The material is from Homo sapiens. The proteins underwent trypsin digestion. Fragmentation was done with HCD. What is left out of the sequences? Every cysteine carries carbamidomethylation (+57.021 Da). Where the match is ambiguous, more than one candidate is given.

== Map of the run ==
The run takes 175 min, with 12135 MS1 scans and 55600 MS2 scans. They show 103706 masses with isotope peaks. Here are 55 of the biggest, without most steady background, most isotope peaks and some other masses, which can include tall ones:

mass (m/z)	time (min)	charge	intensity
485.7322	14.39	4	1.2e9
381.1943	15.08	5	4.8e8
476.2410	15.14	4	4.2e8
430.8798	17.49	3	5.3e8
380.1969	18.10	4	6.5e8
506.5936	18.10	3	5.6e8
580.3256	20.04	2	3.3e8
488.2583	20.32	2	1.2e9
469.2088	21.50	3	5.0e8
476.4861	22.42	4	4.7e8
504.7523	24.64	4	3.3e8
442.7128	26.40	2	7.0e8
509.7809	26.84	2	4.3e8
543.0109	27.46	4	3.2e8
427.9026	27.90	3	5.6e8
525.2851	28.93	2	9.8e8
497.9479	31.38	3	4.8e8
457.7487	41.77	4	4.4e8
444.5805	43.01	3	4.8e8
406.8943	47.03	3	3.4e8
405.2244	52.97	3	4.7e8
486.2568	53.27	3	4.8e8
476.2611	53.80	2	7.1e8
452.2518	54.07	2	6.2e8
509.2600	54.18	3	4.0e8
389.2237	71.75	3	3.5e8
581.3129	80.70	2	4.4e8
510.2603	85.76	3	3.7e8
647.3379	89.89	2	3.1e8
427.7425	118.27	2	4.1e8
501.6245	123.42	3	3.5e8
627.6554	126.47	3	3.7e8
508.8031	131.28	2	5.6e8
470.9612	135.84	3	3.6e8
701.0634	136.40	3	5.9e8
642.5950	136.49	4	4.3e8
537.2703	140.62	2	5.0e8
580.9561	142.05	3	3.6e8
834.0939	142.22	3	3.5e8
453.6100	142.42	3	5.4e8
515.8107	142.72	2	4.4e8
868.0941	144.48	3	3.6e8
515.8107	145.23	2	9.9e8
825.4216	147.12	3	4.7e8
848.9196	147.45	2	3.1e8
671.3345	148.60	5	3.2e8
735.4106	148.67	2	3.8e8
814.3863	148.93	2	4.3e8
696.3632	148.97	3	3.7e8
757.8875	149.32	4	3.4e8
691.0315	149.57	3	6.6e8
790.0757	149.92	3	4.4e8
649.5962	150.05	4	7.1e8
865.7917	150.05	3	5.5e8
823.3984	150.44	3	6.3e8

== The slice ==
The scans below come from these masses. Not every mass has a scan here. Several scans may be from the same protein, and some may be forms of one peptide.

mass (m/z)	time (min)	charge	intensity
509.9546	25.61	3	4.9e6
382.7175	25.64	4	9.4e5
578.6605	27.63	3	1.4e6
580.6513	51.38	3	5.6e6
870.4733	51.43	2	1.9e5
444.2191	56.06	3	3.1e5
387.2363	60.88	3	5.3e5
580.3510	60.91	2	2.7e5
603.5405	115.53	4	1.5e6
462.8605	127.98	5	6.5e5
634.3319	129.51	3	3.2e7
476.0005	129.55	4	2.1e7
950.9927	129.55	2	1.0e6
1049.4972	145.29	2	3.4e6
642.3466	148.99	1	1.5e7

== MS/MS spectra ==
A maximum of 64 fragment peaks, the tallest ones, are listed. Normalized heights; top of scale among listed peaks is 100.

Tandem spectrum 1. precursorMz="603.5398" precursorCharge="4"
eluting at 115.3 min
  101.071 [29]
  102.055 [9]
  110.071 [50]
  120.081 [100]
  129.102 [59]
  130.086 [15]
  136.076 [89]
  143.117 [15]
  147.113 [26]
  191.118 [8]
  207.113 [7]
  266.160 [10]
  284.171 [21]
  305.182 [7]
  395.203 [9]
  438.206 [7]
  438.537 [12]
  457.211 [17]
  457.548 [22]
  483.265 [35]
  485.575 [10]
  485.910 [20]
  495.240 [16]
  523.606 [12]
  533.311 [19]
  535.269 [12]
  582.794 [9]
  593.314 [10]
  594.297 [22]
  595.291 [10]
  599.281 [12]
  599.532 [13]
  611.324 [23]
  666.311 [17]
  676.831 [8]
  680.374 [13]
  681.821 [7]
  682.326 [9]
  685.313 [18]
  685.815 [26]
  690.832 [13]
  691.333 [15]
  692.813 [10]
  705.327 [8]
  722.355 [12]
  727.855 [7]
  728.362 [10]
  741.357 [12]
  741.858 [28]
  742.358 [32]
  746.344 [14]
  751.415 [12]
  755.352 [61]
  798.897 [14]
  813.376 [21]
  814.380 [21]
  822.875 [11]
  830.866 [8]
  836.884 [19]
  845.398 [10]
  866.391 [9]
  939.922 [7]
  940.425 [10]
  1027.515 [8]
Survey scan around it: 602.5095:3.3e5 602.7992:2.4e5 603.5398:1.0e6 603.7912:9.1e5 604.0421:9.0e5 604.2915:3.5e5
Match: KGLSFFAFEHSEEYQQAQHK
Probability correct: 0.99
Protein: Ribosome quality control complex subunit TCF25 (TCF25, Q9BQ70)
Fragment assignments: 120.081 = imm(F) | 136.076 = imm(Y) | 755.352 = b13 2+ | 129.102 = y1-H2O | 110.071 = imm(H) | 483.265 = y4 | 101.071 = imm(Q) | 147.113 = y1 | 611.324 = y5 | 594.297 = y5-NH3 | 284.171 = y2 | 533.311 = b5 | 836.884 = b14 2+ | 691.333 = b12 2+ 13C | 130.086 = y1-NH3 | 746.344 = b13-H2O 2+ | 599.532 = precursor-NH3 4+ 13C | 680.374 = b6 | 690.832 = b12 2+ | 722.355 = y6-NH3 | 751.415 = b7 | 599.281 = precursor-NH3 4+ | 266.160 = y2-H2O | 692.813 = y11 2+ | 940.425 = y15 2+ 13C | 866.391 = y14 2+ | 102.055 = imm(E) | 682.326 = b12-H2O 2+ 13C | 582.794 = b10 2+ | 395.203 = y3-NH3 | 1027.515 = b9 | 830.866 = y13 2+ | 681.821 = b12-H2O 2+ | 939.922 = y15 2+
Looks chimeric with: REEGEAFAREHGLIFMETSAK/4 at m/z 602.80, with 305.182 = y3 | 535.269 = y5 | 666.311 = y6 | 813.376 = y7

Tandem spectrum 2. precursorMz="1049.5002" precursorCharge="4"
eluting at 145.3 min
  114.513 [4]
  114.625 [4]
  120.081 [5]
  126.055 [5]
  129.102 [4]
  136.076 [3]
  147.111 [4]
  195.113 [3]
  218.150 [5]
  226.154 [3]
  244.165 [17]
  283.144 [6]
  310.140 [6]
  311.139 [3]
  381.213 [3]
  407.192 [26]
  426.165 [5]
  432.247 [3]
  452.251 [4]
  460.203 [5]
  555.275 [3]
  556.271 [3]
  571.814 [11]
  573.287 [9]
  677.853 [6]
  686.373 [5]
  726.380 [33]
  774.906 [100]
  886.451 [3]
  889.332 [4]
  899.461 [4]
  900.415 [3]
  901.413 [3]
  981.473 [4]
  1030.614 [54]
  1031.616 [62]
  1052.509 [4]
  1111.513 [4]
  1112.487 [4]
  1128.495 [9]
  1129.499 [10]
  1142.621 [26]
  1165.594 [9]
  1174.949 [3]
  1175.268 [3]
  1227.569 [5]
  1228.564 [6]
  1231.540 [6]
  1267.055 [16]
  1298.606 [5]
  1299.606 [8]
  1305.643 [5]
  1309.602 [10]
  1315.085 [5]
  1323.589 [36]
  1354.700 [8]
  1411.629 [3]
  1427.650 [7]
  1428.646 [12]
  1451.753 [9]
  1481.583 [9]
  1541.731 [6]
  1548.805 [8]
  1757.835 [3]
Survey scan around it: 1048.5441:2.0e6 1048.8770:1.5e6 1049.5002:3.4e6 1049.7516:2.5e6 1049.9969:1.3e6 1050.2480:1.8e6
Match: FYDANYDGKEYDPVEARQGQDAIPPPDPGEQIFNLPK picked at isotope +1
Probability correct: 0.90
Protein: Microtubule-associated protein RP/EB family member 2 (MAPRE2, Q15555)
Fragment assignments: 774.906 = y14 2+ | 1323.589 = b23 2+ | 726.380 = y13 2+ | 407.192 = int(PPPD) | 1142.621 = y10 | 244.165 = y2 | 1267.055 = b22 2+ | 571.814 = y10 2+ | 1451.753 = y13 | 1481.583 = b12 | 1354.700 = y12 | 1548.805 = y14 | 283.144 = a2 | 310.140 = int(PPD) | 1231.540 = b21 2+ | 677.853 = y12 2+ | 120.081 = imm(F) | 1315.085 = b23-NH3 2+ | 426.165 = b3 | 889.332 = b7 | 147.111 = y1 | 129.102 = y1-H2O | 1112.487 = b30 3+ | 195.113 = int(PP) | 136.076 = imm(Y) | 311.139 = b2 | 1411.629 = b25-H2O 2+ | 226.154 = y2-H2O

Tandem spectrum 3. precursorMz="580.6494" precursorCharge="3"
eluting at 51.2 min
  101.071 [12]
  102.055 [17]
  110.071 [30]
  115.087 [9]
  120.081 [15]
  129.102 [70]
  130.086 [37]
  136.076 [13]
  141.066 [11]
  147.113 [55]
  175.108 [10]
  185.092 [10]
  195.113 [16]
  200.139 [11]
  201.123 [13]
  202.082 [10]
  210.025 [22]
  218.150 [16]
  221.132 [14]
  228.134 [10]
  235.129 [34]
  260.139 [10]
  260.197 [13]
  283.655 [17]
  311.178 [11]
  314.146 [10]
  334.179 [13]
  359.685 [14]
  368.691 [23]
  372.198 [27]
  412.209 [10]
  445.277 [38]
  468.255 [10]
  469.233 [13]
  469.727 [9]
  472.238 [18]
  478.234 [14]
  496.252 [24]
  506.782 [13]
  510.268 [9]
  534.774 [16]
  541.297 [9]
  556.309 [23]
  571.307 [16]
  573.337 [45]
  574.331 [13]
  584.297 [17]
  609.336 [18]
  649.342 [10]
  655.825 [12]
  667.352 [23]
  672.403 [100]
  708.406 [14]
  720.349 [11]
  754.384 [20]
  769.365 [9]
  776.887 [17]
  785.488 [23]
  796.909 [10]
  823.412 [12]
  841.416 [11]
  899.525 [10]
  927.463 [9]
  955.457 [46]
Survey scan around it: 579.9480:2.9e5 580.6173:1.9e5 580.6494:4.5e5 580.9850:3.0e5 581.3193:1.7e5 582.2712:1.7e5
Match: ARGSPPTSSNIVQGQIK
Probability correct: 0.99
Protein: WD repeat-containing protein 7 (WDR7, Q9Y4E6)
Fragment assignments: 672.403 = y6 | 129.102 = y1-H2O | 147.113 = y1 | 955.457 = b10 | 573.337 = y5 | 445.277 = y4 | 130.086 = y1-NH3 | 235.129 = b5 2+ | 372.198 = b4 | 667.352 = b7 | 368.691 = b8-H2O 2+ | 556.309 = y5-NH3 | 785.488 = y7 | 754.384 = b8 | 283.655 = b6 2+ | 195.113 = int(PP) | 534.774 = b11 2+ | 478.234 = b10 2+ | 334.179 = b7 2+ | 260.197 = y2 | 823.412 = b9-H2O | 101.071 = imm(Q) | 200.139 = int(NI-CO) | 841.416 = b9 | 649.342 = b7-H2O | 899.525 = y8 | 412.209 = b9-H2O 2+ | 314.146 = int(QGQ) | 228.134 = int(NI) | 185.092 = int(SP) | 202.082 = int(SN) | 927.463 = a10

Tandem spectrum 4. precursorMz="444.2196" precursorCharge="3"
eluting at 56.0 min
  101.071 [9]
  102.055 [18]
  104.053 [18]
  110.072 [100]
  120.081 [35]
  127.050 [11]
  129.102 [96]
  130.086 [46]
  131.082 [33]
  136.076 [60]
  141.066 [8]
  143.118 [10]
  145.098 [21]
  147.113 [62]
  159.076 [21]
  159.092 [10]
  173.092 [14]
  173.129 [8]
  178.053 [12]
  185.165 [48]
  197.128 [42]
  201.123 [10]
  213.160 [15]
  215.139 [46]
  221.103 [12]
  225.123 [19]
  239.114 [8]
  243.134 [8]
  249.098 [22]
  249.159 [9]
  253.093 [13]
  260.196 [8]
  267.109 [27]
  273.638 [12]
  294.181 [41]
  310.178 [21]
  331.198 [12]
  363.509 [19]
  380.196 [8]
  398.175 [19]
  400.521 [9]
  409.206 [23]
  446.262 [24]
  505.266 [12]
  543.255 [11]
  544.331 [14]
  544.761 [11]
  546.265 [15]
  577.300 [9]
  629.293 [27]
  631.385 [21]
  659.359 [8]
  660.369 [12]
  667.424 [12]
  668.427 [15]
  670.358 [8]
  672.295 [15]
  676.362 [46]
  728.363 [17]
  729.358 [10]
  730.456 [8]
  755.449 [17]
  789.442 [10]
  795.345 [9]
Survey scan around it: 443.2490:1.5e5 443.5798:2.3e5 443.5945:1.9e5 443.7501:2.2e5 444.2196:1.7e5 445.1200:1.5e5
Match: LEHEYIHN(+0.98)FK
Probability correct: 0.99
Protein: Microtubule-associated protein RP/EB family member 2 (MAPRE2, Q15555) (or a close relative)
Fragment assignments: 110.072 = imm(H) | 129.102 = y1-H2O | 147.113 = y1 | 136.076 = imm(Y) | 215.139 = a2 | 130.086 = y1-NH3 | 294.181 = y2 | 120.081 = imm(F) | 409.206 = y3 | 225.123 = b2-H2O | 363.509 = y8 3+ | 102.055 = imm(E) | 546.265 = y4 | 672.295 = b5 | 273.638 = y4 2+ | 543.255 = int(HEYI) | 544.761 = y8 2+ | 243.134 = b2 | 659.359 = y5 | 380.196 = b3

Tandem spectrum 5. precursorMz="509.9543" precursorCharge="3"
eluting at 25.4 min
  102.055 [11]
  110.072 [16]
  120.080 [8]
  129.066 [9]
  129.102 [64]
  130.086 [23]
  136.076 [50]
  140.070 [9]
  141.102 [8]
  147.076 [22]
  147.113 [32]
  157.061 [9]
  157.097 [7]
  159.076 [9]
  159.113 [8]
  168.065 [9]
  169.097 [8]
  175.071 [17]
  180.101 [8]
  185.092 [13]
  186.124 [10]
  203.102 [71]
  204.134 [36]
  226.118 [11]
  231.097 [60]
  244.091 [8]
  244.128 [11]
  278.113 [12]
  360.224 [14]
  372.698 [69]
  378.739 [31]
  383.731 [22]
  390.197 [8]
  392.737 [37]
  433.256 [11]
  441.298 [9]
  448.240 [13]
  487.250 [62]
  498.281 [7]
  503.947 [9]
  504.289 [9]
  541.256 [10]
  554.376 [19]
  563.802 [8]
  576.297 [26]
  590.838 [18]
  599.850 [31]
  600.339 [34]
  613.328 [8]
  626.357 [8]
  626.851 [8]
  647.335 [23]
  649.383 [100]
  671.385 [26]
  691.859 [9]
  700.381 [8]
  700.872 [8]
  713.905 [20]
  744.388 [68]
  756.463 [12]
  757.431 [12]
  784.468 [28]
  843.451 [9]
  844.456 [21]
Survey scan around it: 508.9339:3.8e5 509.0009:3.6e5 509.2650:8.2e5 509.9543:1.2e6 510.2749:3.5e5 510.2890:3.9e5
Match: TEVGRKLPASEGVGK
Probability correct: 0.99
Protein: WD repeat-containing protein 7 (WDR7, Q9Y4E6)
Fragment assignments: 649.383 = y13 2+ | 203.102 = a2 | 372.698 = y8 2+ | 744.388 = y8 | 129.102 = y1-H2O | 231.097 = b2 | 392.737 = b7 2+ | 204.134 = y2 | 147.113 = y1 | 599.850 = y12 2+ | 784.468 = b7 | 576.297 = y6 | 671.385 = b6 | 130.086 = y1-NH3 | 647.335 = y7 | 383.731 = b7-H2O 2+ | 713.905 = y14 2+ | 590.838 = y12-H2O 2+ | 360.224 = y4 | 102.055 = imm(E) | 433.256 = y13 3+ | 186.124 = y2-H2O | 503.947 = precursor-H2O 3+ | 159.076 = int(AS) | 141.102 = int(PA-CO) | 613.328 = b12 2+ | 169.097 = int(PA) | 157.097 = int(VG)

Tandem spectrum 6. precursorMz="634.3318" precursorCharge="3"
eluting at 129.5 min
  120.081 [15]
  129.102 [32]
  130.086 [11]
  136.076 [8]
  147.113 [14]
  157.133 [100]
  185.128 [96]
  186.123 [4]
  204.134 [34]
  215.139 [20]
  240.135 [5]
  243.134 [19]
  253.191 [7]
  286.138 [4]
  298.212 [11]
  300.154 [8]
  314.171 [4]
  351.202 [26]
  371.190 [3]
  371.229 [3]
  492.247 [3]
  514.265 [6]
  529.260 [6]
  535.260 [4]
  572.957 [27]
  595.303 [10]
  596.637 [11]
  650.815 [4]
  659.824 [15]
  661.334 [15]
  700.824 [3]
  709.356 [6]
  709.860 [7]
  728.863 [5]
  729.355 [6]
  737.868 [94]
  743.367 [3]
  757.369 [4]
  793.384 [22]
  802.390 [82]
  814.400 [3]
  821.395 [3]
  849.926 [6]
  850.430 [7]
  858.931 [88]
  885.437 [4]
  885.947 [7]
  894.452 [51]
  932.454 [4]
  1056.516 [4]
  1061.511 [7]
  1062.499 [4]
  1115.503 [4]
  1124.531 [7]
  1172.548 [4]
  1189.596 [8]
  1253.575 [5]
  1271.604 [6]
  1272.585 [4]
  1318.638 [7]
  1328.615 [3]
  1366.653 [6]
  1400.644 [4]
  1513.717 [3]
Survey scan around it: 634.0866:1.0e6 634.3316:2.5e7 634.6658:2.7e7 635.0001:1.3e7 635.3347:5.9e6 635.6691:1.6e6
Match: LALEGVEKERDFYFGK
Probability correct: 0.99
Protein: Microtubule-associated protein RP/EB family member 2 (MAPRE2, Q15555)
Fragment assignments: 157.133 = a2 | 185.128 = b2 | 737.868 = y12 2+ | 858.931 = y14 2+ | 802.390 = y13 2+ | 894.452 = y15 2+ | 204.134 = y2 | 129.102 = y1-H2O | 572.957 = y14 3+ | 351.202 = y3 | 793.384 = y13-H2O 2+ | 215.139 = int(LE-CO) | 243.134 = int(LE) | 120.081 = imm(F) | 659.824 = y10 2+ | 661.334 = y5 | 147.113 = y1 | 130.086 = y1-NH3 | 298.212 = b3 | 596.637 = y15 3+ | 595.303 = y9 2+ | 300.154 = int(LEG) | 136.076 = imm(Y) | 1189.596 = y9 | 850.430 = y14-H2O 2+ 13C | 1318.638 = y10 | 1061.511 = y8 | 709.860 = y11 2+ 13C | 514.265 = y4 | 729.355 = y12-NH3 2+ | 709.356 = y11 2+ | 849.926 = y14-H2O 2+ | 728.863 = y12-H2O 2+ | 186.123 = y2-H2O | 932.454 = y7 | 314.171 = int(ALE) | 885.437 = y15-H2O 2+ | 535.260 = y13 3+ | 650.815 = y10-H2O 2+ | 286.138 = int(EGV) | 371.190 = int(ALEG)

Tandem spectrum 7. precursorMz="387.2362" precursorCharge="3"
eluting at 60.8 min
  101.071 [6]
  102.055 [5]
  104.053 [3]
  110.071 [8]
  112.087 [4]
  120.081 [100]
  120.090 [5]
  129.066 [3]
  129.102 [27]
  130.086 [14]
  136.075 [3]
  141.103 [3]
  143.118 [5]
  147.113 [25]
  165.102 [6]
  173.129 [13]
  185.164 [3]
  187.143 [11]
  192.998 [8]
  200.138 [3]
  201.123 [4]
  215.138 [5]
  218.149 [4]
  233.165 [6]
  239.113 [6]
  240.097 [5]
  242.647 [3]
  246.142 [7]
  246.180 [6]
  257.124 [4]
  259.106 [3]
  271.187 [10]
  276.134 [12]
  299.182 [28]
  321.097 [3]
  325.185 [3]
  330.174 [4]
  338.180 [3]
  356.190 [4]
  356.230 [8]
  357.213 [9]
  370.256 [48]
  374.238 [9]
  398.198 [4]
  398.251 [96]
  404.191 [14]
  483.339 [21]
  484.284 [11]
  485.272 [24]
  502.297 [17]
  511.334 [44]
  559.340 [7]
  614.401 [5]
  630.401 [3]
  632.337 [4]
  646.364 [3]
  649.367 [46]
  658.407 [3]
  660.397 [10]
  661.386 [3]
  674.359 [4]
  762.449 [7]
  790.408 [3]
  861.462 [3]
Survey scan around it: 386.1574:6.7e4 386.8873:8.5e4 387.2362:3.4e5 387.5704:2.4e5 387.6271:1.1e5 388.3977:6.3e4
Match: RAAVLFQQVK
Probability correct: 0.99
Protein: WD repeat-containing protein 7 (WDR7, Q9Y4E6)
Fragment assignments: 120.081 = imm(F) | 398.251 = b4 | 370.256 = a4 | 649.367 = y5 | 511.334 = b5 | 299.182 = b3 | 129.102 = y1-H2O | 147.113 = y1 | 485.272 = y4-NH3 | 483.339 = a5 | 502.297 = y4 | 130.086 = y1-NH3 | 404.191 = int(FQQ) | 276.134 = int(FQ) | 484.284 = y4-H2O | 271.187 = a3 | 357.213 = y3-NH3 | 374.238 = y3 | 356.230 = y3-H2O | 762.449 = y6 | 246.180 = y2 | 101.071 = imm(Q) | 257.124 = int(QQ) | 632.337 = y5-NH3 | 356.190 = int(QQV) | 112.087 = imm(R-NH3) | 658.407 = b6 | 325.185 = y5 2+

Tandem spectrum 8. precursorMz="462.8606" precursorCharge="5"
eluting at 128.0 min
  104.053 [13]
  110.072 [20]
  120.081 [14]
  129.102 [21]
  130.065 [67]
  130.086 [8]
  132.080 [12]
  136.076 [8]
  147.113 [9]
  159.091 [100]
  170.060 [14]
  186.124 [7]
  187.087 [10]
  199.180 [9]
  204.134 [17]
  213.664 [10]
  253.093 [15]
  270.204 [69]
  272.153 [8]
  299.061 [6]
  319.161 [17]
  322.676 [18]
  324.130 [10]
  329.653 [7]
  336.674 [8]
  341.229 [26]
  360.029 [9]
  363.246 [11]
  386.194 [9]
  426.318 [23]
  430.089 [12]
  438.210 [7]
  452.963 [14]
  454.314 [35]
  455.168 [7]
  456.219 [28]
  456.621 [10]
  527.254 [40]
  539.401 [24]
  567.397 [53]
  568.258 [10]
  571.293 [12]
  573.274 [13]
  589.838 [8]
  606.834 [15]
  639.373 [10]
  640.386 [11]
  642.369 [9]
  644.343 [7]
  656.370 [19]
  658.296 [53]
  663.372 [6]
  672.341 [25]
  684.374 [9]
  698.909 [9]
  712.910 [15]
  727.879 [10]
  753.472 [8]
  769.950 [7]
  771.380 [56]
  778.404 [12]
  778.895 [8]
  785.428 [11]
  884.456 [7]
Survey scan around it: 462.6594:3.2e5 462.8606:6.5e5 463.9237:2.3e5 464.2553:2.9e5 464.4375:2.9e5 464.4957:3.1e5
Match: LARLIWTSNRNVILMAHDGK picked at isotope +2
Probability correct: 0.99
Protein: WD repeat-containing protein 7 (WDR7, Q9Y4E6)
Fragment assignments: 159.091 = imm(W) | 771.380 = y7 | 567.397 = b5 | 658.296 = y6 | 527.254 = y5 | 454.314 = b4 | 456.219 = y4 | 341.229 = b3 | 539.401 = a5 | 426.318 = a4 | 129.102 = y1-H2O | 110.072 = imm(H) | 319.161 = y3 | 204.134 = y2 | 253.093 = int(HD) | 712.910 = b12 2+ | 104.053 = imm(M) | 778.404 = y14 2+ | 324.130 = int(AHD) | 727.879 = y13 2+ | 386.194 = y7 2+ | 147.113 = y1 | 130.086 = y1-NH3 | 753.472 = b6 | 186.124 = y2-H2O | 455.168 = int(MAHD) | 329.653 = y6 2+ | 438.210 = y4-H2O | 663.372 = b11 2+

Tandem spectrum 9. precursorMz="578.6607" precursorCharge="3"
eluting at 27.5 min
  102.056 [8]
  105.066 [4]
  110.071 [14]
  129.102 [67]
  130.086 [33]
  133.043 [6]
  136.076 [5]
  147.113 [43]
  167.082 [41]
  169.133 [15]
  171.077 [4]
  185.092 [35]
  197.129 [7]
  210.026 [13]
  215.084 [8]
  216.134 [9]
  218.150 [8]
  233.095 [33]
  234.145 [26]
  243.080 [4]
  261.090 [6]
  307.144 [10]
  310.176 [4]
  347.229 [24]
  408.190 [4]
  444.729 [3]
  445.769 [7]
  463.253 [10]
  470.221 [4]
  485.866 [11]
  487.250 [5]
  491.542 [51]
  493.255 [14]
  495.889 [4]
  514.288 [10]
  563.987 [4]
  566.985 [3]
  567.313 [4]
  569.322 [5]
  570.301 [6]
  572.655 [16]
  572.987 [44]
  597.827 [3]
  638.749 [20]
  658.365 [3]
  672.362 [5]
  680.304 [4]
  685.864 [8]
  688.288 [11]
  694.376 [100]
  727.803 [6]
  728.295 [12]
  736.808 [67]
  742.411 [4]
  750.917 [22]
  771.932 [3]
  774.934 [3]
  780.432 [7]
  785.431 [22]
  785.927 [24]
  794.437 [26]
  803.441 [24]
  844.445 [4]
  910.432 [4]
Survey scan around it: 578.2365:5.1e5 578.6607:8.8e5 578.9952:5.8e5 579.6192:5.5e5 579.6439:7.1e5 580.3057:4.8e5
Match: KGPTRPPRPSTPDLSK
Probability correct: 0.90
Protein: WD repeat-containing protein 7 (WDR7, Q9Y4E6)
Fragment assignments: 694.376 = b13 2+ | 129.102 = y1-H2O | 572.987 = precursor-NH3 3+ | 147.113 = y1 | 167.082 = int(PS-H2O) | 185.092 = int(PS) | 130.086 = y1-NH3 | 794.437 = b15 2+ | 234.145 = y2 | 785.927 = b15-NH3 2+ | 803.441 = y15 2+ | 347.229 = y3 | 750.917 = b14 2+ | 785.431 = b15-H2O 2+ | 572.655 = precursor-H2O 3+ | 216.134 = y2-H2O | 685.864 = b13-NH3 2+ | 445.769 = b8 2+ | 844.445 = y8 | 742.411 = b14-NH3 2+ | 774.934 = y14 2+ | 597.827 = y11 2+

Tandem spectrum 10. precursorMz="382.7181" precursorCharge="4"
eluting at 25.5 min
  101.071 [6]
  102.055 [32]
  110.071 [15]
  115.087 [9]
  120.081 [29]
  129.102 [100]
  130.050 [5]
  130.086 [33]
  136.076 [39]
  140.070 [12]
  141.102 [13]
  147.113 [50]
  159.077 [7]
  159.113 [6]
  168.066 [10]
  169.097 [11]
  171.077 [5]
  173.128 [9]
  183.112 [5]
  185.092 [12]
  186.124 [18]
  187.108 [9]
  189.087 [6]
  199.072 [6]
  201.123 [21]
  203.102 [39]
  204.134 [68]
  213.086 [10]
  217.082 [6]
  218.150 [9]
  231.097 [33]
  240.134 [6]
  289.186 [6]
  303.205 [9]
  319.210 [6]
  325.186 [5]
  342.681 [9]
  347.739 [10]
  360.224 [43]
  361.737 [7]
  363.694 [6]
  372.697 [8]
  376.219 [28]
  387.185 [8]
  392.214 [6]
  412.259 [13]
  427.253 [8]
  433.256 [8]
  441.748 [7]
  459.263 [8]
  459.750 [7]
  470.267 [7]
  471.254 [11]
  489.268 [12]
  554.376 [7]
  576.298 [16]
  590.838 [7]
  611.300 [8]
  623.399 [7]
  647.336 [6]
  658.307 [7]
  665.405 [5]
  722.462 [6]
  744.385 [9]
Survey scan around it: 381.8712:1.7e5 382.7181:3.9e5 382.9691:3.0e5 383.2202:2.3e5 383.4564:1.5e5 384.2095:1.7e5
Same neutral mass as scan 5, in a different charge state and at about the same time. Shared peaks include that scan's y1, y2, y4, y6, y7, y8, y8 2+ and y13 3+.
Match: TEVGRKLPASEGVGK
Probability correct: 0.99
Protein: WD repeat-containing protein 7 (WDR7, Q9Y4E6)
Fragment assignments: 129.102 = y1-H2O | 204.134 = y2 | 147.113 = y1 | 360.224 = y4 | 203.102 = a2 | 130.086 = y1-NH3 | 231.097 = b2 | 102.055 = imm(E) | 186.124 = y2-H2O | 576.298 = y6 | 141.102 = int(PA-CO) | 489.268 = y5 | 471.254 = y5-H2O | 169.097 = int(PA) | 213.086 = b2-H2O | 303.205 = y3 | 187.108 = y2-NH3 | 744.385 = y8 | 387.185 = b4 | 433.256 = y13 3+ | 372.697 = y8 2+ | 590.838 = y12-H2O 2+ | 159.077 = int(AS) | 647.336 = y7 | 189.087 = int(SE-CO) | 217.082 = int(SE) | 363.694 = y8-H2O 2+ | 199.072 = int(SE-H2O)

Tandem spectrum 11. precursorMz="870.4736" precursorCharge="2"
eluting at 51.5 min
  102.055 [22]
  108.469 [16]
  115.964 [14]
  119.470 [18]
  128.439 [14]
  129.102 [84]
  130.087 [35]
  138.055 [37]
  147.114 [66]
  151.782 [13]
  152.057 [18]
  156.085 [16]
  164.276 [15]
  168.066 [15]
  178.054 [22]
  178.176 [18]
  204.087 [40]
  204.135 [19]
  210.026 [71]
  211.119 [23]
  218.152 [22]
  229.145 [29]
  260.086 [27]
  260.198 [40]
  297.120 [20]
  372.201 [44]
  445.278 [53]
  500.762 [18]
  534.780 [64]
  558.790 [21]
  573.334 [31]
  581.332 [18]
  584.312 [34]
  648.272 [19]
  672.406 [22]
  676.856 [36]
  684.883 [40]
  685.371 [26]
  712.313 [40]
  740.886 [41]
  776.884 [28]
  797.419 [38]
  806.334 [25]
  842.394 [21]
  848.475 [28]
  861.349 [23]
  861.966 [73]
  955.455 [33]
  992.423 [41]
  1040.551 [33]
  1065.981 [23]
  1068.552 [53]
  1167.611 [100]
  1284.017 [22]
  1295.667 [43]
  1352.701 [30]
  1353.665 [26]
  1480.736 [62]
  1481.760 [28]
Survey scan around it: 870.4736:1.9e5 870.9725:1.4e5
Same neutral mass as scan 3, in a different charge state and at about the same time. Shared peaks include that scan's b4, b10, b11 2+, y1, y2, y4, y5 and y6.
Match: ARGSPPTSSNIVQGQIK
Probability correct: 0.99
Protein: WD repeat-containing protein 7 (WDR7, Q9Y4E6)
Fragment assignments: 1167.611 = b12 | 129.102 = y1-H2O | 861.966 = precursor-NH3 2+ | 147.114 = y1 | 534.780 = b11 2+ | 1480.736 = b15 | 1068.552 = b11 | 445.278 = y4 | 372.201 = b4 | 1295.667 = b13 | 740.886 = b15 2+ | 684.883 = y13 2+ | 260.198 = y2 | 797.419 = b16 2+ | 676.856 = b14 2+ | 130.087 = y1-NH3 | 584.312 = b12 2+ | 1040.551 = a11 | 955.455 = b10 | 573.334 = y5 | 1352.701 = b14 | 211.119 = b2-NH3 | 672.406 = y6

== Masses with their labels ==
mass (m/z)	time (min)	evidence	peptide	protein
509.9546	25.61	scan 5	TEVGRKLPASEGVGK	WDR7
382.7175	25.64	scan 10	TEVGRKLPASEGVGK	WDR7
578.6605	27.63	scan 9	KGPTRPPRPSTPDLSK	WDR7
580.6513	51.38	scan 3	ARGSPPTSSNIVQGQIK	WDR7
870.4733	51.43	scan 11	ARGSPPTSSNIVQGQIK	WDR7
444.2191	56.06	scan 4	LEHEYIHN(+0.98)FK	MAPRE2 (or a close relative)
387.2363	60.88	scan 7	RAAVLFQQVK	WDR7
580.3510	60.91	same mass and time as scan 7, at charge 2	RAAVLFQQVK	WDR7
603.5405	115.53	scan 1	KGLSFFAFEHSEEYQQAQHK	TCF25
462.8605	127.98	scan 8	LARLIWTSNRNVILMAHDGK picked at isotope +2	WDR7
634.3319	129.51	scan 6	LALEGVEKERDFYFGK	MAPRE2
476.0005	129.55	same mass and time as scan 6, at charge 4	LALEGVEKERDFYFGK	MAPRE2
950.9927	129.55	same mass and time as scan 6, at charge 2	LALEGVEKERDFYFGK	MAPRE2
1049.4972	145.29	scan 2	FYDANYDGKEYDPVEARQGQDAIPPPDPGEQIFNLPK picked at isotope +1	MAPRE2
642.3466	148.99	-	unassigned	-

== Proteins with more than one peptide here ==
- Scans 2, 4 and 6: 3 peptides of Microtubule-associated protein RP/EB family member 2 (MAPRE2, Q15555). These scans cover residues 110-119, 157-193 and 256-271 of its 327 residues. 1 of the peptides could also come from a close relative.
- Scans 3, 5, 7, 8, 9, 10 and 11: 5 peptides of WD repeat-containing protein 7 (WDR7, Q9Y4E6). These scans cover residues 738-747, 863-877, 916-948 and 1465-1484 of its 1490 residues.